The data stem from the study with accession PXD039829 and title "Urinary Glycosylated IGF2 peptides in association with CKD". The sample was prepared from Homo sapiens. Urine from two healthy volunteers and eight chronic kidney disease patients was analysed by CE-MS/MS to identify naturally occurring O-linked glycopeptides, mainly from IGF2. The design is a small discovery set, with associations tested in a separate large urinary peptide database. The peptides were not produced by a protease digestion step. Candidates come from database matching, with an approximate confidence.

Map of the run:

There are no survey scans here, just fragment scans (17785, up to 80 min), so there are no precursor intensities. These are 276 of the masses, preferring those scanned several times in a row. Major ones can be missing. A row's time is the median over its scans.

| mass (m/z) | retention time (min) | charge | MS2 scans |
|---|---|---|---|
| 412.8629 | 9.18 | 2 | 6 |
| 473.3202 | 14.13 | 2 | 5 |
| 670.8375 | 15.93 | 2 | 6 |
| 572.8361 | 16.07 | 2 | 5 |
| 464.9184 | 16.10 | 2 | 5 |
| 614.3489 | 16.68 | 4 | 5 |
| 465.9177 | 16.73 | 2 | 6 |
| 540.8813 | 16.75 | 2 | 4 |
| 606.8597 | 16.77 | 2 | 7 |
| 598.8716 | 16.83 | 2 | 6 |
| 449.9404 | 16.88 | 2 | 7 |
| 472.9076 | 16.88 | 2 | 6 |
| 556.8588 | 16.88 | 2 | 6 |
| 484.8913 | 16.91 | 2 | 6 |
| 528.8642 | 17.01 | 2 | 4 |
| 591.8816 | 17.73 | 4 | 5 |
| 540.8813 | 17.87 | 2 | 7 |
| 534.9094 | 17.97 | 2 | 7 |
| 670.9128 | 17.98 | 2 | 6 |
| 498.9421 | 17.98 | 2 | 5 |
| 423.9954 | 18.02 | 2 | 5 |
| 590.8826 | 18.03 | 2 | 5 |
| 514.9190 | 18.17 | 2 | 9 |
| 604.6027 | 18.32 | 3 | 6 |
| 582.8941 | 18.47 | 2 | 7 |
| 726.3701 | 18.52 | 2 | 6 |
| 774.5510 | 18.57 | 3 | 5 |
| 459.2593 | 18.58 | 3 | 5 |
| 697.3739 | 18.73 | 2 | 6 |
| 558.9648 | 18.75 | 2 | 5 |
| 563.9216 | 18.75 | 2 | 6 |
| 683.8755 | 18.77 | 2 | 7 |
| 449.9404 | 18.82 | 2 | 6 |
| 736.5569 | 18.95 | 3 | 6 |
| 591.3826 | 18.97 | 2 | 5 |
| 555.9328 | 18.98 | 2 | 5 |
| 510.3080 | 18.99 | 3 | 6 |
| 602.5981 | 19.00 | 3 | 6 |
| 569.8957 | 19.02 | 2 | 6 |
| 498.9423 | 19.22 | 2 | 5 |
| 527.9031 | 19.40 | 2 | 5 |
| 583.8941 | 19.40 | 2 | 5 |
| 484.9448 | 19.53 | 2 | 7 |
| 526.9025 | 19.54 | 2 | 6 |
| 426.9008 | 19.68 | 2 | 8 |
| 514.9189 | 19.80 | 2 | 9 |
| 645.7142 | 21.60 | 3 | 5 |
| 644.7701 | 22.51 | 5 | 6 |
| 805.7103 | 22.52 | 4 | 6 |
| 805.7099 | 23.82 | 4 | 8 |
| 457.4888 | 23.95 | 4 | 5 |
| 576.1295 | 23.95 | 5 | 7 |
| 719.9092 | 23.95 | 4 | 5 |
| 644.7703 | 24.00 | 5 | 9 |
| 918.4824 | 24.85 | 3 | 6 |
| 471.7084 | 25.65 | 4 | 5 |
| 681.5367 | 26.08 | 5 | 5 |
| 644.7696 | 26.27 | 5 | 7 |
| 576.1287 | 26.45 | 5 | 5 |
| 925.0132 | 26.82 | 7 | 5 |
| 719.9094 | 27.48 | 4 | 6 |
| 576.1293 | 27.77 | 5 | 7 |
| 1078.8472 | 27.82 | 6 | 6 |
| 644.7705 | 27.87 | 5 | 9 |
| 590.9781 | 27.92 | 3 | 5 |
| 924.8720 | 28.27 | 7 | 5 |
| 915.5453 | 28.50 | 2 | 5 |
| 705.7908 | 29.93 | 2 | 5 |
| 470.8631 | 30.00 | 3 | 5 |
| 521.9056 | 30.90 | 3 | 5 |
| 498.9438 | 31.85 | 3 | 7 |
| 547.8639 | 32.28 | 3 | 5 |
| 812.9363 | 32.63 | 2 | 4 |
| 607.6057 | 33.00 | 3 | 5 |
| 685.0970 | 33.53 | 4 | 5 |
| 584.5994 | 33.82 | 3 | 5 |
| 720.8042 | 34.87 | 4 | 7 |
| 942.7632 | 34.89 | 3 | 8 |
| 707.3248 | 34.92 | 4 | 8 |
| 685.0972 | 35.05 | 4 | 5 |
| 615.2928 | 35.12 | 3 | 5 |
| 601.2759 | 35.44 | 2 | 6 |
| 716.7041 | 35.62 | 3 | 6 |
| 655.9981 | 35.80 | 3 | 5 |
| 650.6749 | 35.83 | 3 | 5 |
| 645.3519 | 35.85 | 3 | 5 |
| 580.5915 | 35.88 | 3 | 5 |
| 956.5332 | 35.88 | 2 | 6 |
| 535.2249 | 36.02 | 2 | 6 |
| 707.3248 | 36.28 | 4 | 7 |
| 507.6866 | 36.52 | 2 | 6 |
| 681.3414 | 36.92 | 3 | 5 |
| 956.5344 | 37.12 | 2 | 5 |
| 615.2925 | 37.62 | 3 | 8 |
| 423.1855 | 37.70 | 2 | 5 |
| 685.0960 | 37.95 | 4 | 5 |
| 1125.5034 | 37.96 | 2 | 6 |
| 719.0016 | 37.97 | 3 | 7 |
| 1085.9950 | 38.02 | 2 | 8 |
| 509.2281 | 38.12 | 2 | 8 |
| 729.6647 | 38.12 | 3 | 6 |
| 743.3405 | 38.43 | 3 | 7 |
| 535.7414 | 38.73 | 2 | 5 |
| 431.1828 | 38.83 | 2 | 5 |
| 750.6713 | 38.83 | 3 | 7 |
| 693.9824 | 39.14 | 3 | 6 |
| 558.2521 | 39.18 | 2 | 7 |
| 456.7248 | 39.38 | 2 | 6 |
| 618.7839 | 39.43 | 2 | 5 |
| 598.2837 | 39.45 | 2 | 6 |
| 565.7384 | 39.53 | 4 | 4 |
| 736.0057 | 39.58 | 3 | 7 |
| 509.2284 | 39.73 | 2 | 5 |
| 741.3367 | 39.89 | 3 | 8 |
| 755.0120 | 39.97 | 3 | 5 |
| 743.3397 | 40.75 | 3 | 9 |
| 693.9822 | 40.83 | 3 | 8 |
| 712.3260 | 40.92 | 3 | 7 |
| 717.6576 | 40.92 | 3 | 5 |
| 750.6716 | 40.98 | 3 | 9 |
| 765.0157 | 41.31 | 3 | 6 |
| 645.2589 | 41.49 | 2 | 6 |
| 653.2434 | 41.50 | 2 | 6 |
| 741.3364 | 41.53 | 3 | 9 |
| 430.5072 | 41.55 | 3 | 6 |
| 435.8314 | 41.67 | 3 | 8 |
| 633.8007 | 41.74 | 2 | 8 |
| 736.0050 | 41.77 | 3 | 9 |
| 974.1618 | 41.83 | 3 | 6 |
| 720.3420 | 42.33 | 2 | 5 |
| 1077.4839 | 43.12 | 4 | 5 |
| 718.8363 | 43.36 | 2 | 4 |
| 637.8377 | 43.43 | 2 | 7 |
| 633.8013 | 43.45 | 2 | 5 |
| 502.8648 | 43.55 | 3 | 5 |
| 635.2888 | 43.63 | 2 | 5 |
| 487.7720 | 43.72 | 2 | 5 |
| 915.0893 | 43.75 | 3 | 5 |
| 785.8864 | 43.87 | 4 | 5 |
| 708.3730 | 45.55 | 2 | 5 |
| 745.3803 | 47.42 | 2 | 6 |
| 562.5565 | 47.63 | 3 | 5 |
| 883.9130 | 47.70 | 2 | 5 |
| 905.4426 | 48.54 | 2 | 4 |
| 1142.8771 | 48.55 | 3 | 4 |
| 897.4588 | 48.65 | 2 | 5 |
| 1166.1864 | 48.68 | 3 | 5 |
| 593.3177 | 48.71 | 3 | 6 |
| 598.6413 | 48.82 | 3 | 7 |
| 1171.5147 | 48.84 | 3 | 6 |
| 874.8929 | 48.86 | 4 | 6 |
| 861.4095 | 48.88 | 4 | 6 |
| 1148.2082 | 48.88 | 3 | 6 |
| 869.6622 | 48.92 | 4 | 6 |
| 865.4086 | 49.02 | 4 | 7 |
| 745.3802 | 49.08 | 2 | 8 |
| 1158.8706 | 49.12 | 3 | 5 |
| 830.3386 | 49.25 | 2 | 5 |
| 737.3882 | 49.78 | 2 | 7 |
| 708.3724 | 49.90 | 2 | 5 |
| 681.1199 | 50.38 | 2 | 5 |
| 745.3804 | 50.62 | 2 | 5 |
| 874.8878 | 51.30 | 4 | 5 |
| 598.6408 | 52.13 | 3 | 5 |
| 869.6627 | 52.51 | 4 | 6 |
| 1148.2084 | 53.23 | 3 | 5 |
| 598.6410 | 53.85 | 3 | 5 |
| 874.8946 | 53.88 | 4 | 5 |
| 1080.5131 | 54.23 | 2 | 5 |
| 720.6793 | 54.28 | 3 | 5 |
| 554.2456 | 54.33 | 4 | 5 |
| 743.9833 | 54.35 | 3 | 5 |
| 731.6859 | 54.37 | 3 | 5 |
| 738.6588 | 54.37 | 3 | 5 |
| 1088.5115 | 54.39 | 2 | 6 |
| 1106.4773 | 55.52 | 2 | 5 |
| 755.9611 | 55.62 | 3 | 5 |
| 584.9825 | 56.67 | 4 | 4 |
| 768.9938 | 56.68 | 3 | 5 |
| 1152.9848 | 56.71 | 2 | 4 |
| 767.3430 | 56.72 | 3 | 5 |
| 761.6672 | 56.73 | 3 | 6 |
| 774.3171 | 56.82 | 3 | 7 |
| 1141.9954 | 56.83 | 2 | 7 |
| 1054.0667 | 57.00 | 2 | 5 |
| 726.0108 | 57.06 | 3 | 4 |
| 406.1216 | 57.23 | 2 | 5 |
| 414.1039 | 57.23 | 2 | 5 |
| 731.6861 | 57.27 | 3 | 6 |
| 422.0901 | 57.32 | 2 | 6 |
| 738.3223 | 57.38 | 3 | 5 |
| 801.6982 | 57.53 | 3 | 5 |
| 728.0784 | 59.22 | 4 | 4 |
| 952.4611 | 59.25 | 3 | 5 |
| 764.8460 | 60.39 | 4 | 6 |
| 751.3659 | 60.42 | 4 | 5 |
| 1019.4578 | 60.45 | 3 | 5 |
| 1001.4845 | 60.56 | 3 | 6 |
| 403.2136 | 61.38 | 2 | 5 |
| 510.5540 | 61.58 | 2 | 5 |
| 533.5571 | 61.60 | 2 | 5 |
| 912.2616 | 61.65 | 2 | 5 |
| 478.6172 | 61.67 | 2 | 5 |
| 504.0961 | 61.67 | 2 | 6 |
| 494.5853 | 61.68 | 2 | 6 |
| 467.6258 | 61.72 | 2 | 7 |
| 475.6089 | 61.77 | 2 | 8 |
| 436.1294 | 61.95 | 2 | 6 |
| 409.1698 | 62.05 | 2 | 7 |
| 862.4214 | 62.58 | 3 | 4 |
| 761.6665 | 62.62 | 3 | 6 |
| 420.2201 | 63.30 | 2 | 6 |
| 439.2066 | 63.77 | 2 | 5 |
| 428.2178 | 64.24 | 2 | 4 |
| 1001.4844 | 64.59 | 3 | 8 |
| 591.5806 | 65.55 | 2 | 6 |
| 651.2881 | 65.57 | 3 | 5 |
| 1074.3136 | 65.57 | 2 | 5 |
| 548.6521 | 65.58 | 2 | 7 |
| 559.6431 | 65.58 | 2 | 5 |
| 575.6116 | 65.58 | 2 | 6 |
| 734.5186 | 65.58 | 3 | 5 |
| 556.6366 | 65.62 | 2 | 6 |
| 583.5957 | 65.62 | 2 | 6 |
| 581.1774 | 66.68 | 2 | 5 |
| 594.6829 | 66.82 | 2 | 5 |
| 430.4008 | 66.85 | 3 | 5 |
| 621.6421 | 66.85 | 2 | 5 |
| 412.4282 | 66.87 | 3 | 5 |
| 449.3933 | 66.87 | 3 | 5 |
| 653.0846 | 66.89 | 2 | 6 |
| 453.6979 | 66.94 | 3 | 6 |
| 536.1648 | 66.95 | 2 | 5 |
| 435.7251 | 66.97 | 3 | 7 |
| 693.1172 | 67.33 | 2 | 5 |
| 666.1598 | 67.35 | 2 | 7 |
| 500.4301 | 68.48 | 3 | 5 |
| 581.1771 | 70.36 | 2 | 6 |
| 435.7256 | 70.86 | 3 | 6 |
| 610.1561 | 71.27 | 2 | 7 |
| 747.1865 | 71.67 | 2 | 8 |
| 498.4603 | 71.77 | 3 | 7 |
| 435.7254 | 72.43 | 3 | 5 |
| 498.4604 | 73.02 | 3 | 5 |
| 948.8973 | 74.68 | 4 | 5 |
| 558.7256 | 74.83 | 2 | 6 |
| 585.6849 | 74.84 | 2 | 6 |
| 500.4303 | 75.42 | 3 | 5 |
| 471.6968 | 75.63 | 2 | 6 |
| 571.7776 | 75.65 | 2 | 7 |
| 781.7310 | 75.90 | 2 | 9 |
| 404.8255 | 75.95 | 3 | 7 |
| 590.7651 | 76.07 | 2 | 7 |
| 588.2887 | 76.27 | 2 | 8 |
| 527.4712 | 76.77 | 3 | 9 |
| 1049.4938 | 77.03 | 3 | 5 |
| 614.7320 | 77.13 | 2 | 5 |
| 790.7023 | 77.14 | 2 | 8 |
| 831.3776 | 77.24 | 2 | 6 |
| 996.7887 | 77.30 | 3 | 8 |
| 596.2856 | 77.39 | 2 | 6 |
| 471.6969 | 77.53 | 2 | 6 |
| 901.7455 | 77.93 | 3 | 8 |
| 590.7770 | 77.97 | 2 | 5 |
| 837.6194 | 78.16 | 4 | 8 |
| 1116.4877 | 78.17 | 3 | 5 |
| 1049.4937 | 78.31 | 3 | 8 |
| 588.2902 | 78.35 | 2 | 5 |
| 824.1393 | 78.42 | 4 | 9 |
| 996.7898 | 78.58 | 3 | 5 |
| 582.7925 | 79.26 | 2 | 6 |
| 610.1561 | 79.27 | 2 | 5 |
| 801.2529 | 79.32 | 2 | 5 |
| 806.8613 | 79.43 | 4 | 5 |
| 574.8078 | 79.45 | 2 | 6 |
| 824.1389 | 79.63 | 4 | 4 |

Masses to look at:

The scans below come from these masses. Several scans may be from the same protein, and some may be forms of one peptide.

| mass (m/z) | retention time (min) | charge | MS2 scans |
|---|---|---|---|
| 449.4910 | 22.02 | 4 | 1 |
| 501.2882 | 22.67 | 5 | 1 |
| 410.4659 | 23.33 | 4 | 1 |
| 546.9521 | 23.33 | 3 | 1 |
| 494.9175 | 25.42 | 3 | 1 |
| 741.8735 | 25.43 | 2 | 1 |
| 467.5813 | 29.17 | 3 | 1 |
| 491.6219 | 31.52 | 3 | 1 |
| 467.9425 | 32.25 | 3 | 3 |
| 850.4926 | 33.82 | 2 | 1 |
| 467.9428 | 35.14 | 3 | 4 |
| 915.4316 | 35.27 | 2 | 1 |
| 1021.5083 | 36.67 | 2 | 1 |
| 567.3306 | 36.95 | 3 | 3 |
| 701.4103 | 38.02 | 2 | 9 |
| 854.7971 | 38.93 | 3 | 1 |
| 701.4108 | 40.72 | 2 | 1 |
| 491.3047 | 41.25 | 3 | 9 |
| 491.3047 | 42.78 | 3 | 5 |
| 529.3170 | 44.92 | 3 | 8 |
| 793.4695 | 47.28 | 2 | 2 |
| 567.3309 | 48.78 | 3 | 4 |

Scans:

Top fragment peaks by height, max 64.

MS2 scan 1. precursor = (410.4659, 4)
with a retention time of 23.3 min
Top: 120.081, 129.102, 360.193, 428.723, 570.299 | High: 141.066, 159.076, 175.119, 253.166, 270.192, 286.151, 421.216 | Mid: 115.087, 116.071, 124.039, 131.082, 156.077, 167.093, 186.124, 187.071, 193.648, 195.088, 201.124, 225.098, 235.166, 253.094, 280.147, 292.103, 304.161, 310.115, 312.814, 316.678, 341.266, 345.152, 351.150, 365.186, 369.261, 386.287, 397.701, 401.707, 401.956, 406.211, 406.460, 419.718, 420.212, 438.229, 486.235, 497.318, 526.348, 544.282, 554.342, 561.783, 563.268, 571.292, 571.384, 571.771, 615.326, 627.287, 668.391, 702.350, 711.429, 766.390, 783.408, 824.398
Assignments: 360.193 = y6++, 428.723 = y7++, 253.166 = b2-NH3+, 270.192 = b2+, 175.119 = y1+, 286.151 = y7+++, 159.076 = SA internal, 141.066 = SA-H2O internal, 225.098 = HS internal, 783.408 = b7+, 406.211 = prec-NH3++++, 544.282 = y4-NH3+, 702.350 = y6-NH3+, 419.718 = y7-H2O++, 554.342 = b5+, 486.235 = y8++, 316.678 = y5++, 420.212 = y7-NH3++, 369.261 = b3+, 131.082 = SA-CO internal, 253.094 = DH internal, 406.460 = prec-NH3++++ 13C, 571.771 = y10++, 615.326 = y5-NH3+, 341.266 = a3+, 497.318 = b4+, 766.390 = b7-NH3+, 304.161 = y2+, 526.348 = a5+, 627.287 = y11-NH3++
Best candidate: LRVQGNDHSATRER
Assignment confidence: 99%
From: Inter-alpha-trypsin inhibitor heavy chain H4 (ITIH4, Q14624)

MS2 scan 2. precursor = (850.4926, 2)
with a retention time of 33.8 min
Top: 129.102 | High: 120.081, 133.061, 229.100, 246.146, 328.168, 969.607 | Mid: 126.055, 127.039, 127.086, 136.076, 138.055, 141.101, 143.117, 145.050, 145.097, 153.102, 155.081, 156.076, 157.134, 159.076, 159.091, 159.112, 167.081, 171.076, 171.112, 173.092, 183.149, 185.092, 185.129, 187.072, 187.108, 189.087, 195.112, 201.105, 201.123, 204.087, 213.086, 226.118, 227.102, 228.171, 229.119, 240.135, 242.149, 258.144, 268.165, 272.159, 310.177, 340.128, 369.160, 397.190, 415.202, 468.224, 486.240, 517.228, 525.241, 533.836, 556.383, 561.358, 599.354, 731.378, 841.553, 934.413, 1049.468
Assignments: 969.607 = b9+, 133.061 = y1+, 246.146 = y2+, 229.119 = y2-NH3+, 533.836 = b10++, 841.553 = b8+, 599.354 = b11++, 228.171 = b2+, 731.378 = y7+, 556.383 = b5+
Best candidate: KVSLKTALQPMVSALN
Assignment confidence: 99%
From: Uromodulin (UMOD, P07911)

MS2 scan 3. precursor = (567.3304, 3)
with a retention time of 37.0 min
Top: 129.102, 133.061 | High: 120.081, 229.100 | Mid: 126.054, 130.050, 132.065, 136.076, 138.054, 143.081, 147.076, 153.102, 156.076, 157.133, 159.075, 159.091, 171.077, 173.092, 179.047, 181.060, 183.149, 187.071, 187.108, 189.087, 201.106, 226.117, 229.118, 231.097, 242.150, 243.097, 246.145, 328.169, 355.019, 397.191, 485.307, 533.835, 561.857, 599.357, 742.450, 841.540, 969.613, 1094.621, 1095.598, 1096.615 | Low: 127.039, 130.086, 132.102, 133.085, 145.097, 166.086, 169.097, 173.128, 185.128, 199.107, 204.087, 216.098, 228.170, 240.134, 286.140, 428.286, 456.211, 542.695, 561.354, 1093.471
The same neutral mass as scan 2, in a different charge state, but 3 min later. The peaks in common include scan 2's b2+, b8+, b9+, b10++, b11++, y1+ and y2+.
Assignments: 133.061 = y1+, 969.613 = b9+, 533.835 = b10++, 485.307 = b9++, 599.357 = b11++, 328.169 = PMV internal, 246.145 = y2+, 841.540 = b8+, 229.118 = y2-NH3+, 428.286 = b4+, 228.170 = b2+
Best candidate: KVSLKTALQPMVSALN
Assignment confidence: 99%
From: Uromodulin (UMOD, P07911)

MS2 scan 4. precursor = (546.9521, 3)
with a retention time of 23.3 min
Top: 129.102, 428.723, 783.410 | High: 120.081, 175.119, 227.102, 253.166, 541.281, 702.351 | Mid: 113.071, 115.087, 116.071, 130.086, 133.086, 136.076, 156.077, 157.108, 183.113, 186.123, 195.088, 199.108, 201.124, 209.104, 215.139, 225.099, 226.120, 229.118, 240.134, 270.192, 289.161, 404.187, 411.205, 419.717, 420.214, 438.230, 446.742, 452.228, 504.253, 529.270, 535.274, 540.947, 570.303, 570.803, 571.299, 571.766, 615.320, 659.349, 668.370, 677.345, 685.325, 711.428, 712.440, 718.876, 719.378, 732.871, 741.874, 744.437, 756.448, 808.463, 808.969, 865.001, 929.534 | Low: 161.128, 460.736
The same neutral mass as scan 1, in a different charge state and at about the same time. Shared peaks include that scan's b2+, b7+, y1+, y7++ and y10++.
Assignments: 428.723 = y7++, 783.410 = b7+, 175.119 = y1+, 253.166 = b2-NH3+, 541.281 = prec-NH3+++, 702.351 = y6-NH3+, 419.717 = y7-H2O++, 685.325 = y12++, 420.214 = y7-NH3++, 540.947 = prec-H2O+++, 719.378 = y6+, 225.099 = HS internal, 615.320 = y5-NH3+, 732.871 = b13++, 452.228 = b8-NH3++, 270.192 = b2+, 571.766 = y10++, 157.108 = y1-H2O+, 659.349 = b12-H2O++, 504.253 = b9++, 460.736 = b8++
Best candidate: LRVQGNDHSATRER
Assignment confidence: 90%
From: Inter-alpha-trypsin inhibitor heavy chain H4 (ITIH4, Q14624)

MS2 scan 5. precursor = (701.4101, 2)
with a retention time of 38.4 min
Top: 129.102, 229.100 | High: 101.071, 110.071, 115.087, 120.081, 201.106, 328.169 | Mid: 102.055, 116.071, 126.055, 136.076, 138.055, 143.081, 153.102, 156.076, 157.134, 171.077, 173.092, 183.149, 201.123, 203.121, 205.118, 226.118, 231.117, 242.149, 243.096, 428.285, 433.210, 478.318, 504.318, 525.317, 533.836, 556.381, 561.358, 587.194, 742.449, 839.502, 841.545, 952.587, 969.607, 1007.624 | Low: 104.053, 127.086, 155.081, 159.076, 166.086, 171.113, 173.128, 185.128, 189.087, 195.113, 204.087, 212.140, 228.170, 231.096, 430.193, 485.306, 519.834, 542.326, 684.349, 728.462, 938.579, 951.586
Against scan 3, the neutral mass is about 298.16 Da lighter. Shared peaks include that scan's b2+, b4+, b8+, b9+, b9++ and b10++.
Assignments: 101.071 = imm(Q), 969.607 = b9+, 433.210 = y4+, 205.118 = y2+, 533.836 = b10++, 841.545 = b8+, 525.317 = b10-NH3++, 428.285 = b4+, 952.587 = b9-NH3+, 556.381 = b5+, 228.170 = b2+, 104.053 = imm(M), 728.462 = b7+, 485.306 = b9++, 951.586 = b9-H2O+
Best candidate: KVSLKTALQPMVS
Assignment confidence: 99%
From: Uromodulin (UMOD, P07911)

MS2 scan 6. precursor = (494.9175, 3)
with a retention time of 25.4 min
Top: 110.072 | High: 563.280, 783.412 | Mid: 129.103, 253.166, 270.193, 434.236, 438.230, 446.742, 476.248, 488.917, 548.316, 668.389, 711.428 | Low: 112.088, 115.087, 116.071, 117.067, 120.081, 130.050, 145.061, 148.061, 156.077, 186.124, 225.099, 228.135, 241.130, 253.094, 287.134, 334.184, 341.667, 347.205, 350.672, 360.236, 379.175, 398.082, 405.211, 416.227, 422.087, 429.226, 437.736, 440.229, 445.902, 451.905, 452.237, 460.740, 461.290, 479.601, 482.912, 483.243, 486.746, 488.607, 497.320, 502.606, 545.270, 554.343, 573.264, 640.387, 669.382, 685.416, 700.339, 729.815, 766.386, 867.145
Against scan 4, this peptide measures about 156.10 Da lighter. The peaks in common include scan 4's b2+, b7+ and b8++. Shifted by that mass, divided by the ion's charge: that scan's y6+ to 563.280 (y5+ here), y7++ to 350.672 (y6++ here).
Assignments: 110.072 = imm(H), 563.280 = y5+, 783.412 = b7+, 476.248 = y4+, 253.166 = b2-NH3+, 668.389 = b6+, 270.193 = b2+, 488.917 = prec-H2O+++, 700.339 = y6+, 225.099 = HS internal, 350.672 = y6++, 460.740 = b8++, 341.667 = y6-H2O++, 405.211 = y3+, 148.061 = y1+, 497.320 = b4+, 287.134 = y2-NH3+, 554.343 = b5+, 112.088 = imm(R-NH3), 416.227 = SATR internal, 130.050 = y1-H2O+, 228.135 = VQ internal, 253.094 = DH internal, 545.270 = y5-H2O+, 766.386 = b7-NH3+, 640.387 = a6+
Best candidate: LRVQGNDHSATRE
Assignment confidence: 99%
From: Inter-alpha-trypsin inhibitor heavy chain H4 (ITIH4, Q14624)

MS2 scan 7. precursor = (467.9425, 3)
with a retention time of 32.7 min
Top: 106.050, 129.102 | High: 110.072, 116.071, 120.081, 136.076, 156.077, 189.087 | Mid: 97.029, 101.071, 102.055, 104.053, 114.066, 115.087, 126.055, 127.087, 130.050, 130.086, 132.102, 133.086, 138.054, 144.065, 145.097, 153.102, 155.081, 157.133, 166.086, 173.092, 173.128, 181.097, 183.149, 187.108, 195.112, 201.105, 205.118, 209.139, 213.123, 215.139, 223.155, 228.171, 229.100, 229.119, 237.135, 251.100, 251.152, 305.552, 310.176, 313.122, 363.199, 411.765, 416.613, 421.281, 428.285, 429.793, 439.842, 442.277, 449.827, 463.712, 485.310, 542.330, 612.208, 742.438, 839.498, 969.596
The same neutral mass as scan 5, at another charge, but 6 min earlier. Shared peaks include that scan's b2+, b4+, b9+, b9++ and y2+.
Assignments: 106.050 = y1+, 101.071 = imm(Q), 205.118 = y2+, 104.053 = imm(M), 485.310 = b9++, 421.281 = b8++, 228.171 = b2+, 187.108 = y2-H2O+, 969.596 = b9+, 428.285 = b4+
Best candidate: KVSLKTALQPMVS
Assignment confidence: 99%
From: Uromodulin (UMOD, P07911)

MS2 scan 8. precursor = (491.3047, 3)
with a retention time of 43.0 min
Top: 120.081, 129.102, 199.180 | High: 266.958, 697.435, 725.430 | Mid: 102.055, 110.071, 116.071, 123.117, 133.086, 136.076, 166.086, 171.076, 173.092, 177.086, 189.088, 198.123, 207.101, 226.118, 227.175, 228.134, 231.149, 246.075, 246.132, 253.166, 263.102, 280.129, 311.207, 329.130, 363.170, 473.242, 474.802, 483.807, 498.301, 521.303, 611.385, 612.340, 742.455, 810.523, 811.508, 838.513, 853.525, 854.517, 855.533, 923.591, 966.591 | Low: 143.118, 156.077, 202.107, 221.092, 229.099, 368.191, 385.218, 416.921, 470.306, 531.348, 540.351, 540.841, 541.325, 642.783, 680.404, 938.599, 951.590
Assignments: 120.081 = imm(F), 199.180 = a2+, 166.086 = y1+, 838.513 = b7+, 810.523 = a7+, 280.129 = y2+, 263.102 = y2-NH3+, 611.385 = b5+, 227.175 = b2+, 498.301 = IIRD internal, 521.303 = y4+, 531.348 = b9-H2O++, 540.351 = b9++, 385.218 = IRD internal, 951.590 = b8+
Best candidate: IIIRDLNIKINF
Assignment confidence: 98%
From: Uromodulin (UMOD, P07911)

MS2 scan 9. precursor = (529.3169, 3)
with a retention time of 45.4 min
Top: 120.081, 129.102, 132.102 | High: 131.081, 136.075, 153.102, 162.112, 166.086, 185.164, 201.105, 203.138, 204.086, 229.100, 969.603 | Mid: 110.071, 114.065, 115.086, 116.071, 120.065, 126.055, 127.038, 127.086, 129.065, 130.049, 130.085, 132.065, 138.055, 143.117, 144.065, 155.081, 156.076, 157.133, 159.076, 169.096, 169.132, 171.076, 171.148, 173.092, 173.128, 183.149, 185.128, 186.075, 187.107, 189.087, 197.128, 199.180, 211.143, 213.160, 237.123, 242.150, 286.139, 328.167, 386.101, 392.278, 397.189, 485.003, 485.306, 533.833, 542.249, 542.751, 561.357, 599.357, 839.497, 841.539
Compared with scan 3, the neutral mass is about 114.04 Da lighter. The peaks in common include scan 3's b8+, b9+, b9++, b10++ and b11++. Shifted by that mass: that scan's y2+ to 132.102 (y1+ here).
Assignments: 132.102 = y1+, 203.138 = y2+, 969.603 = b9+, 533.833 = b10++, 485.306 = b9++, 328.167 = PMV internal, 599.357 = b11++, 841.539 = b8+, 211.143 = b2-NH3+, 185.128 = y2-H2O+
Best candidate: KVSLKTALQPMVSAL
Assignment confidence: 90%
From: Uromodulin (UMOD, P07911)

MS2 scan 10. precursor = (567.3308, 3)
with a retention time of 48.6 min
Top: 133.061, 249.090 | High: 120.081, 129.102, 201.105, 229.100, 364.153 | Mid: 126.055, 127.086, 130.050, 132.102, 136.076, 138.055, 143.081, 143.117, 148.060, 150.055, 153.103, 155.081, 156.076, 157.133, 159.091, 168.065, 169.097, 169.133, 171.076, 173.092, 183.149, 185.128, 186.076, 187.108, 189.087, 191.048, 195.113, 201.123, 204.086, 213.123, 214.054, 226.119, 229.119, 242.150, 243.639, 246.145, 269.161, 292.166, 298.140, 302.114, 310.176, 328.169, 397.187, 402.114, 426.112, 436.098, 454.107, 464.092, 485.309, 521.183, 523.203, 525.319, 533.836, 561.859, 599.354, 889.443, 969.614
The same neutral mass as scan 2, at another charge, but 15 min later. Recurring here: scan 2's b9+, b10++, b11++, y1+ and y2+.
Assignments: 133.061 = y1+, 969.614 = b9+, 246.145 = y2+, 485.309 = b9++, 533.836 = b10++, 328.169 = PMV internal, 599.354 = b11++, 229.119 = y2-NH3+, 525.319 = b10-NH3++
Best candidate: KVSLKTALQPMVSALN
Assignment confidence: 90%
From: Uromodulin (UMOD, P07911)

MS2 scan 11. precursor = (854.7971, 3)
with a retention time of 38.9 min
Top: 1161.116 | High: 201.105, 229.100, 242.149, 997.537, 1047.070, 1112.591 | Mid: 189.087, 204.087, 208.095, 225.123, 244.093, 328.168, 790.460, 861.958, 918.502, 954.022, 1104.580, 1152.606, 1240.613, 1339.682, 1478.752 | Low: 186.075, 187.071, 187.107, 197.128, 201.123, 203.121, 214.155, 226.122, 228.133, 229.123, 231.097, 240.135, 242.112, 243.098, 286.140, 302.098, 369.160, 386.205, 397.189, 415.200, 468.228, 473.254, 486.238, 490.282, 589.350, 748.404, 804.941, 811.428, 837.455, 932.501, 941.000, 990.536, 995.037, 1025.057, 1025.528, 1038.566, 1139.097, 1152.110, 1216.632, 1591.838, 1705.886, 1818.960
Assignments: 1161.116 = y22++, 229.100 = PM internal, 1047.070 = y20++, 997.537 = y19++, 201.105 = PM-CO internal, 242.149 = b2+, 1112.591 = y21++, 225.123 = b2-NH3+, 328.168 = PMV internal, 954.022 = y18++, 918.502 = y17++, 861.958 = y16++, 1339.682 = y13+, 1240.613 = y12+, 1152.606 = y22-NH3++, 1478.752 = y14-NH3+, 837.455 = y7+, 1705.886 = y16-NH3+, 201.123 = TV internal, 804.941 = y15++, 415.200 = PMVS internal, 1025.528 = y9+, 1216.632 = y23-NH3++, 214.155 = a2+, 486.238 = PMVSA internal, 228.133 = LN internal, 490.282 = y4+, 187.107 = VS internal, 386.205 = SALN internal, 1152.110 = y22-H2O++, 473.254 = y4-NH3+, 748.404 = y14++, 1038.566 = y20-NH3++, 1818.960 = y17-NH3+, 589.350 = y5+, 1591.838 = y15-NH3+
Best candidate: LQPMVSALNIRVGGTGMFTVRMAL
Assignment confidence: 99%
From: Uromodulin (UMOD, P07911)

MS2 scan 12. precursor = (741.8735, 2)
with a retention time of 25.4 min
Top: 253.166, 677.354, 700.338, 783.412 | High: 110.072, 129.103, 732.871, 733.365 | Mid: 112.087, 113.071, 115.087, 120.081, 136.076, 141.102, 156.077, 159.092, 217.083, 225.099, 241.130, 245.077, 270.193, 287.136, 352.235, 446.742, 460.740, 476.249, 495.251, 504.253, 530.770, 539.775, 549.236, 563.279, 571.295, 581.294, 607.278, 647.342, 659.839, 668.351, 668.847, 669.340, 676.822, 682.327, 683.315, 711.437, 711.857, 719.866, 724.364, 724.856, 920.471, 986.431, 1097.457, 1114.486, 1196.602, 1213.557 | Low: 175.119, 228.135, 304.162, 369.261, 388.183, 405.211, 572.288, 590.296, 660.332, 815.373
The same neutral mass as scan 6, at another charge and at about the same time. The peaks in common include scan 6's b2+, b7+, b8++, y3+, y4+, y5+ and y6+.
Assignments: 783.412 = b7+, 700.338 = y6+, 253.166 = b2-NH3+, 110.072 = imm(H), 733.365 = prec-NH3++, 732.871 = prec-H2O++, 1213.557 = y11+, 668.847 = b12++ 13C, 668.351 = b12++, 986.431 = y9+, 270.193 = b2+, 504.253 = b9++, 563.279 = y5+, 495.251 = b9-H2O++, 460.740 = b8++, 581.294 = b11-H2O++, 920.471 = b8+, 530.770 = b10-H2O++, 287.136 = y2-NH3+, 352.235 = b3-NH3+, 1114.486 = y10+, 1097.457 = y10-NH3+, 112.087 = imm(R-NH3), 683.315 = y6-NH3+, 607.278 = y11++, 659.839 = b12-NH3++, 676.822 = y12-NH3++, 476.249 = y4+, 539.775 = b10++, 682.327 = y6-H2O+, 549.236 = y10-NH3++, 225.099 = HS internal, 304.162 = y2+, 228.135 = VQ internal, 405.211 = y3+, 590.296 = b11++, 369.261 = b3+, 815.373 = y7+, 388.183 = y3-NH3+
Best candidate: LRVQGNDHSATRE
Assignment confidence: 99%
From: Inter-alpha-trypsin inhibitor heavy chain H4 (ITIH4, Q14624)

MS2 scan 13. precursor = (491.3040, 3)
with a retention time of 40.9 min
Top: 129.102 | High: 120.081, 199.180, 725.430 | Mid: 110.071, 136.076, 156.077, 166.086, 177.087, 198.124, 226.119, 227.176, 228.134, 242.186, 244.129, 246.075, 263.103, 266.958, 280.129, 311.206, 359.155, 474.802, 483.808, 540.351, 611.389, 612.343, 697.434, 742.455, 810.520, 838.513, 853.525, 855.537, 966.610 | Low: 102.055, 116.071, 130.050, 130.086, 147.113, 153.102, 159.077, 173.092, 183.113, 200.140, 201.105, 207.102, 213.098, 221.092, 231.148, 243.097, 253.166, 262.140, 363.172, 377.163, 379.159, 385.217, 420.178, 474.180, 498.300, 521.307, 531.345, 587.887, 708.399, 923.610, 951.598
The same precursor as scan 8, but 2 min earlier. Recurring here: that scan's b2+, b5+, b7+, b8+, b9++, y1+, y2+ and y4+.
Assignments: 120.081 = imm(F), 199.180 = a2+, 838.513 = b7+, 810.520 = a7+, 166.086 = y1+, 263.103 = y2-NH3+, 280.129 = y2+, 227.176 = b2+, 611.389 = b5+, 540.351 = b9++, 521.307 = y4+, 498.300 = IIRD internal, 531.345 = b9-H2O++, 587.887 = b10-H2O++, 951.598 = b8+, 385.217 = IRD internal
Best candidate: IIIRDLNIKINF
Assignment confidence: 95%
From: Uromodulin (UMOD, P07911)

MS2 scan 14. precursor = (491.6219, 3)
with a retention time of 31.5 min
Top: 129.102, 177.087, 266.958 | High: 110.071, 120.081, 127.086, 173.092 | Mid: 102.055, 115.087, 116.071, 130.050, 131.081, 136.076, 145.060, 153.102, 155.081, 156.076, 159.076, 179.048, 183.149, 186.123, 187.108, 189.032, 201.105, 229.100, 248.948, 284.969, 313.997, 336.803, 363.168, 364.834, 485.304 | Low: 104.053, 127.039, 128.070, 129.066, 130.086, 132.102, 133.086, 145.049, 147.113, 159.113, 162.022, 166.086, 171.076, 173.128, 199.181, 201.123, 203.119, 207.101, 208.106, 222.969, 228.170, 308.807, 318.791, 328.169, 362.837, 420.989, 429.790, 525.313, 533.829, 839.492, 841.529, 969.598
Relative to scan 7, the neutral mass is about 71.04 Da heavier. Recurring here: scan 7's b2+, b9+ and b9++. Shifted by that mass: that scan's y1+ to 177.087 (y2+ here).
Assignments: 177.087 = y2+, 159.076 = y2-H2O+, 485.304 = b9++, 969.598 = b9+, 533.829 = b10++, 104.053 = imm(M), 841.529 = b8+, 525.313 = b10-NH3++, 228.170 = b2+
Best candidate: KVSLKTALQPMVSA
Assignment confidence: 90%
From: Uromodulin (UMOD, P07911)

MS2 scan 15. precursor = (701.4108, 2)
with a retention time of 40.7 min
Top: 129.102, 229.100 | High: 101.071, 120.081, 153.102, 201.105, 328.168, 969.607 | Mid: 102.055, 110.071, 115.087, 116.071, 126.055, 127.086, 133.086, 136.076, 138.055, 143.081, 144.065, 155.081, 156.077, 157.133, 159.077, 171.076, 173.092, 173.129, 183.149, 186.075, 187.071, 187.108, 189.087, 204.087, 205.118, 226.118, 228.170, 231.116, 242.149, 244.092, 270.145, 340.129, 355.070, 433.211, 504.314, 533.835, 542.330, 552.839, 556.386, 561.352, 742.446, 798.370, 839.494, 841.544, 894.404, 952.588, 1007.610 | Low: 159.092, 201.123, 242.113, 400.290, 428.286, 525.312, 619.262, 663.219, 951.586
Same neutral mass as scan 7, in a different charge state, but 8 min later. Recurring here: that scan's b2+, b4+, b9+ and y2+.
Assignments: 969.607 = b9+, 101.071 = imm(Q), 433.211 = y4+, 205.118 = y2+, 533.835 = b10++, 841.544 = b8+, 556.386 = b5+, 952.588 = b9-NH3+, 228.170 = b2+, 187.108 = y2-H2O+, 428.286 = b4+, 400.290 = a4+
Best candidate: KVSLKTALQPMVS
Assignment confidence: 99%
From: Uromodulin (UMOD, P07911)

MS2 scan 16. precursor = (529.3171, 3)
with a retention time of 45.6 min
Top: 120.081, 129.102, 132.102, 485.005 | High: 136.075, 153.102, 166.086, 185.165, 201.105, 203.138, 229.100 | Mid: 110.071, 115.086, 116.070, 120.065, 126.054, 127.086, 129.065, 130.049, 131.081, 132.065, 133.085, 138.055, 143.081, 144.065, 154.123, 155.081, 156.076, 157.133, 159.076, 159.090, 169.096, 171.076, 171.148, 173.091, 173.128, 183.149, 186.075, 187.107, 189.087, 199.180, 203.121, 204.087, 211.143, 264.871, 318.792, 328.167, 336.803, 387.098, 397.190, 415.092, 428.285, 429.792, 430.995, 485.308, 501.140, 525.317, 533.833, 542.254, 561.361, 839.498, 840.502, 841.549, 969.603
Same precursor as scan 9 and at about the same time. The peaks in common include scan 9's b8+, b9+, b9++, b10++, y1+ and y2+.
Assignments: 132.102 = y1+, 203.138 = y2+, 533.833 = b10++, 969.603 = b9+, 485.308 = b9++, 525.317 = b10-NH3++, 428.285 = b4+, 211.143 = b2-NH3+, 841.549 = b8+
Best candidate: KVSLKTALQPMVSAL
Assignment confidence: 90%
From: Uromodulin (UMOD, P07911)

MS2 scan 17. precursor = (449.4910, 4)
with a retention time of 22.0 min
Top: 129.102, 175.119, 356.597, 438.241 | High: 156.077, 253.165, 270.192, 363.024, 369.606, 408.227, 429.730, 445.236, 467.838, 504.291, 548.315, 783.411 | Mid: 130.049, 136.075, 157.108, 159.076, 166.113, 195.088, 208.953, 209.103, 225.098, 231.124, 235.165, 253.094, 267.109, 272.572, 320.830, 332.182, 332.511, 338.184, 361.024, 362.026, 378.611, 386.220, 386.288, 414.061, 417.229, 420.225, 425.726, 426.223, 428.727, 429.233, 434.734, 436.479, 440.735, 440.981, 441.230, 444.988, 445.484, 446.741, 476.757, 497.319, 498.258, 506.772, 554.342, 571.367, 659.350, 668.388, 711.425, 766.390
Compared with scan 1, this peptide measures about 156.10 Da heavier. Shared peaks include that scan's b2+, b4+, b5+, b7+ and y1+. Moved by the same mass, divided by the ion's charge: that scan's y6++ to 438.241 (y7++ here), y7++ to 506.772 (y8++ here), y7+++ to 338.184 (y8+++ here).
Assignments: 175.119 = y1+, 438.241 = y7++, 429.730 = y7-NH3++, 253.165 = b2-NH3+, 783.411 = b7+, 270.192 = b2+, 445.236 = prec-NH3++++, 554.342 = b5+, 668.388 = b6+, 338.184 = y8+++, 498.258 = y8-NH3++, 445.484 = prec-NH3++++ 13C, 506.772 = y8++, 497.319 = b4+, 157.108 = y1-H2O+, 766.390 = b7-NH3+, 166.113 = y2++, 444.988 = prec-H2O++++
Best candidate: LRVQGNDHSATRERR
Assignment confidence: 99%
From: Inter-alpha-trypsin inhibitor heavy chain H4 (ITIH4, Q14624)

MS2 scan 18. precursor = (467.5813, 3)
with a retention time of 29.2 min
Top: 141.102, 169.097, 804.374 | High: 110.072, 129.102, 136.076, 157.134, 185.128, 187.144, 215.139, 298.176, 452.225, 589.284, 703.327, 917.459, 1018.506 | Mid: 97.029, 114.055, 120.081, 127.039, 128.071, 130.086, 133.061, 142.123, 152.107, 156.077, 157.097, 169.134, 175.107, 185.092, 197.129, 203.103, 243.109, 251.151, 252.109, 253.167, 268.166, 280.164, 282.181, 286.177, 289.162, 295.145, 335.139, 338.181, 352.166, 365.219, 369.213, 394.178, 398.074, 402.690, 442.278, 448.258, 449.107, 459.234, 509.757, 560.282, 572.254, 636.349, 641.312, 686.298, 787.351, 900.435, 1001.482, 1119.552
Assignments: 141.102 = a2+, 169.097 = b2+, 804.374 = y6+, 110.072 = imm(H), 157.134 = AL-CO internal, 187.144 = LT-CO internal, 703.327 = y5+, 589.284 = y4+, 452.225 = y3+, 185.128 = AL internal, 917.459 = y7+, 136.076 = imm(Y), 1018.506 = y8+, 215.139 = LT internal, 185.092 = TT-H2O internal, 197.129 = LT-H2O internal, 1119.552 = y9+, 203.103 = TT internal, 787.351 = y6-NH3+, 282.181 = b3+, 175.107 = TT-CO internal, 295.145 = y4++, 509.757 = y8++, 402.690 = y6++, 252.109 = NH internal, 686.298 = y5-NH3+, 286.177 = ALT internal, 338.181 = y2+, 560.282 = y9++, 268.166 = ALT-H2O internal, 900.435 = y7-NH3+, 365.219 = b4-H2O+, 352.166 = y5++, 459.234 = y7++, 572.254 = y4-NH3+, 1001.482 = y8-NH3+, 394.178 = y6-NH3++
Best candidate: PALTTLTNHNRY
Assignment confidence: 99%
From: Fibrillin-1 (FBN1, P35555)

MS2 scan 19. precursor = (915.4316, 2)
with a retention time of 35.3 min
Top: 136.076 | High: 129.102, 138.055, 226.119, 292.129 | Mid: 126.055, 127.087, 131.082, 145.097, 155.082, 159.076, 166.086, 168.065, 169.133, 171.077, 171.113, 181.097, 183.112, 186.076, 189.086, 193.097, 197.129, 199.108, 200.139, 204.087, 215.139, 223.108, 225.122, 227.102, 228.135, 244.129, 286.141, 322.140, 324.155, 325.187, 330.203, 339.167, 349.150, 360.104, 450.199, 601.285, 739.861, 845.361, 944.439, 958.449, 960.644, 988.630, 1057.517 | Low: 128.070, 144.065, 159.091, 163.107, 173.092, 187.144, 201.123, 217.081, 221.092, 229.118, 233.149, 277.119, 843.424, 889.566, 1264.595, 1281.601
Assignments: 136.076 = imm(Y), 322.140 = b3+, 159.076 = b2+, 166.086 = y1+, 450.199 = b4+, 223.108 = y2+, 324.155 = y3+, 349.150 = GYQ internal, 131.082 = a2+, 360.104 = DDE internal, 1281.601 = y11+
Best candidate: TGYQVDKNKDDELTGF
Assignment confidence: 99%
From: Cystatin-A (CSTA, P01040)

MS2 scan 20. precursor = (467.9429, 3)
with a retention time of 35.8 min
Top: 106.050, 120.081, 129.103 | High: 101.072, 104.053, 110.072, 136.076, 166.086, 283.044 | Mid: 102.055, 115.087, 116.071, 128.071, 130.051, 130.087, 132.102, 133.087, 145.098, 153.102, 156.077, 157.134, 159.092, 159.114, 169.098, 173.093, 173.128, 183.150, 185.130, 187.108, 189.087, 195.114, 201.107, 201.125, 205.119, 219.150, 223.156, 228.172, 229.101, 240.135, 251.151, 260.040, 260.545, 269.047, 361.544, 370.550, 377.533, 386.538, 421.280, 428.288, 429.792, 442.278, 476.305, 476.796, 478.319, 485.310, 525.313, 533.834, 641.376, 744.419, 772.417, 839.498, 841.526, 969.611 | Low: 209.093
Same neutral mass as scan 15, in a different charge state, but 5 min earlier. The peaks in common include that scan's b2+, b4+, b9+, b10++ and y2+.
Assignments: 106.050 = y1+, 101.072 = imm(Q), 104.053 = imm(M), 205.119 = y2+, 421.280 = b8++, 485.310 = b9++, 533.834 = b10++, 428.288 = b4+, 228.172 = b2+, 187.108 = y2-H2O+, 476.305 = b9-H2O++, 476.796 = b9-NH3++, 969.611 = b9+
Best candidate: KVSLKTALQPMVS
Assignment confidence: 99%
From: Uromodulin (UMOD, P07911)

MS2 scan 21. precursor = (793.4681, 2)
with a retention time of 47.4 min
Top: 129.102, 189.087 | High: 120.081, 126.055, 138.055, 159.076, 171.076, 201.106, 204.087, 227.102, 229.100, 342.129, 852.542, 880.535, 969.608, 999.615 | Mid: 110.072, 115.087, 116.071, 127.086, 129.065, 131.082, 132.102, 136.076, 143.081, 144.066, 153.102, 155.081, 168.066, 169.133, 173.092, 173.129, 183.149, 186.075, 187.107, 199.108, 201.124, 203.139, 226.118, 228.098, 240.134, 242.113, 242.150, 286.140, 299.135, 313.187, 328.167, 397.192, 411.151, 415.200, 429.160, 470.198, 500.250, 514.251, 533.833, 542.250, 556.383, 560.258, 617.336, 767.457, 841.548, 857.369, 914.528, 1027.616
The same neutral mass as scan 9, at another charge, but 2 min later. Recurring here: scan 9's b8+, b9+, b10++, y1+ and y2+.
Assignments: 969.608 = b9+, 132.102 = y1+, 203.139 = y2+, 533.833 = b10++, 841.548 = b8+, 556.383 = b5+, 617.336 = y6+
Best candidate: KVSLKTALQPMVSAL
Assignment confidence: 90%
From: Uromodulin (UMOD, P07911)

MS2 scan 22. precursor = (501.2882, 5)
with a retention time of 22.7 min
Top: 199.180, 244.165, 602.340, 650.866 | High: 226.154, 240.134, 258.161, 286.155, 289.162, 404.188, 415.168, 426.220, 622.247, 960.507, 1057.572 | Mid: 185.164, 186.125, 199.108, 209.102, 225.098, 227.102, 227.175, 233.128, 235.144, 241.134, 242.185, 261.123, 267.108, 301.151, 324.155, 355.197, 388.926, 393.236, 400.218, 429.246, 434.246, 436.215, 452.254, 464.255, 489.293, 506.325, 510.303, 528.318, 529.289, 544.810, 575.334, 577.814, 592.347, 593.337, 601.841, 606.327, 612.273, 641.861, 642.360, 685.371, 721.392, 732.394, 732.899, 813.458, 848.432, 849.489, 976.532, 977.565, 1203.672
Assignments: 199.180 = a2+, 650.866 = y11++, 244.165 = y2+, 602.340 = y10++, 226.154 = y2-H2O+, 258.161 = VW-CO internal, 286.155 = VW internal, 1203.672 = y10+, 849.489 = y7+, 429.246 = KGDK internal, 642.360 = y11-NH3++, 199.108 = PE-CO internal, 241.134 = y6+++, 227.175 = b2+, 732.899 = y12++ 13C, 732.394 = y12++, 464.255 = y4+, 301.151 = KGD internal, 233.128 = YP-CO internal, 434.246 = y11+++, 593.337 = b10-NH3++, 242.185 = IK internal, 489.293 = y8++, 544.810 = y9-H2O++, 641.861 = b11-NH3++, 227.102 = PE internal, 721.392 = y6+, 400.218 = GDKV internal, 355.197 = PEK internal, 324.155 = PPE internal, 261.123 = YP internal, 592.347 = y5+, 186.125 = KG internal
Best candidate: LIKGDKVWVYPPEKKEKGYPK
Assignment confidence: 99%
From: Hemopexin (HPX, P02790)

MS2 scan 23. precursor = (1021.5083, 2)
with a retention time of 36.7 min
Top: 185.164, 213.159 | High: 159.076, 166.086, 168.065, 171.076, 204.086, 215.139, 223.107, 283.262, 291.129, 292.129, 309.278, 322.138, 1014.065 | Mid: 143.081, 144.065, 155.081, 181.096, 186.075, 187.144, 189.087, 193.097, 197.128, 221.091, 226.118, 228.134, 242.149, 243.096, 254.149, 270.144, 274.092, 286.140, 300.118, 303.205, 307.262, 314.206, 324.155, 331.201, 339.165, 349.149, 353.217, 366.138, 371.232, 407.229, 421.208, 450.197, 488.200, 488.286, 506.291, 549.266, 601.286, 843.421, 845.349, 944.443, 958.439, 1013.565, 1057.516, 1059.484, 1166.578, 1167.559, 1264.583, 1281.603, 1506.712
Against scan 19, the neutral mass is about 212.15 Da heavier. Recurring here: that scan's y1+, y2+, y3+ and y11+. Moved by the same mass: scan 19's b2+ to 371.232 (b4+ here).
Assignments: 185.164 = a2+, 213.159 = b2+, 322.138 = TGY internal, 166.086 = y1+, 223.107 = y2+, 450.197 = TGYQ internal, 349.149 = GYQ internal, 353.217 = b4-H2O+, 324.155 = y3+, 314.206 = b3+, 1281.603 = y11+, 371.232 = b4+, 1264.583 = y11-NH3+, 1166.578 = y10+, 488.200 = KDDE internal
Best candidate: VLTGYQVDKNKDDELTGF
Assignment confidence: 90%
From: Cystatin-A (CSTA, P01040)

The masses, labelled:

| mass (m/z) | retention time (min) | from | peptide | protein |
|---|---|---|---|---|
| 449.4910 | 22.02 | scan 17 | LRVQGNDHSATRERR | ITIH4 |
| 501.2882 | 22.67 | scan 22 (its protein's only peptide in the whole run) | LIKGDKVWVYPPEKKEKGYPK | HPX (rests on one peptide) |
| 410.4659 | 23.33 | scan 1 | LRVQGNDHSATRER | ITIH4 |
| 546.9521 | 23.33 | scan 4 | LRVQGNDHSATRER | ITIH4 |
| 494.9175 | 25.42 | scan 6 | LRVQGNDHSATRE | ITIH4 |
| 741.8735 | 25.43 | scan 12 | LRVQGNDHSATRE | ITIH4 |
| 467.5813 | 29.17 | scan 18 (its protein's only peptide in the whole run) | PALTTLTNHNRY | FBN1 (rests on one peptide) |
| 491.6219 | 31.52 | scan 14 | KVSLKTALQPMVSA | UMOD |
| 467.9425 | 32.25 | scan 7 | KVSLKTALQPMVS | UMOD |
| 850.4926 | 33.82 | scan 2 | KVSLKTALQPMVSALN | UMOD |
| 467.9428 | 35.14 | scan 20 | KVSLKTALQPMVS | UMOD |
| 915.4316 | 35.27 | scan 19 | TGYQVDKNKDDELTGF | CSTA |
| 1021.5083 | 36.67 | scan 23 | VLTGYQVDKNKDDELTGF | CSTA |
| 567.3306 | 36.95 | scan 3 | KVSLKTALQPMVSALN | UMOD |
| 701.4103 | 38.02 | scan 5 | KVSLKTALQPMVS | UMOD |
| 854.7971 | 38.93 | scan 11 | LQPMVSALNIRVGGTGMFTVRMAL | UMOD |
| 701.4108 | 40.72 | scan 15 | KVSLKTALQPMVS | UMOD |
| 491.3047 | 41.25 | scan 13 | IIIRDLNIKINF | UMOD |
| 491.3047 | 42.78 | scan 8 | IIIRDLNIKINF | UMOD |
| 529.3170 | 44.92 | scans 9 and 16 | KVSLKTALQPMVSAL | UMOD |
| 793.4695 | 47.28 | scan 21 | KVSLKTALQPMVSAL | UMOD |
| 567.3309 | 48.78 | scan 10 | KVSLKTALQPMVSALN | UMOD |

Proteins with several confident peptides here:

- Scans 1, 4, 6, 12 and 17: 3 peptides of Inter-alpha-trypsin inhibitor heavy chain H4 (ITIH4, Q14624). These scans cover residues 897-911 of its 930 residues.
- Scans 2, 3, 5, 7, 8, 9, 10, 11, 13, 14, 15, 16, 20 and 21: 6 peptides of Uromodulin (UMOD, P07911). These scans cover residues 412-423 and 432-462 of its 640 residues.
- Scans 19 and 23: 2 peptides of Cystatin-A (CSTA, P01040). These scans cover residues 81-98 of its 98 residues.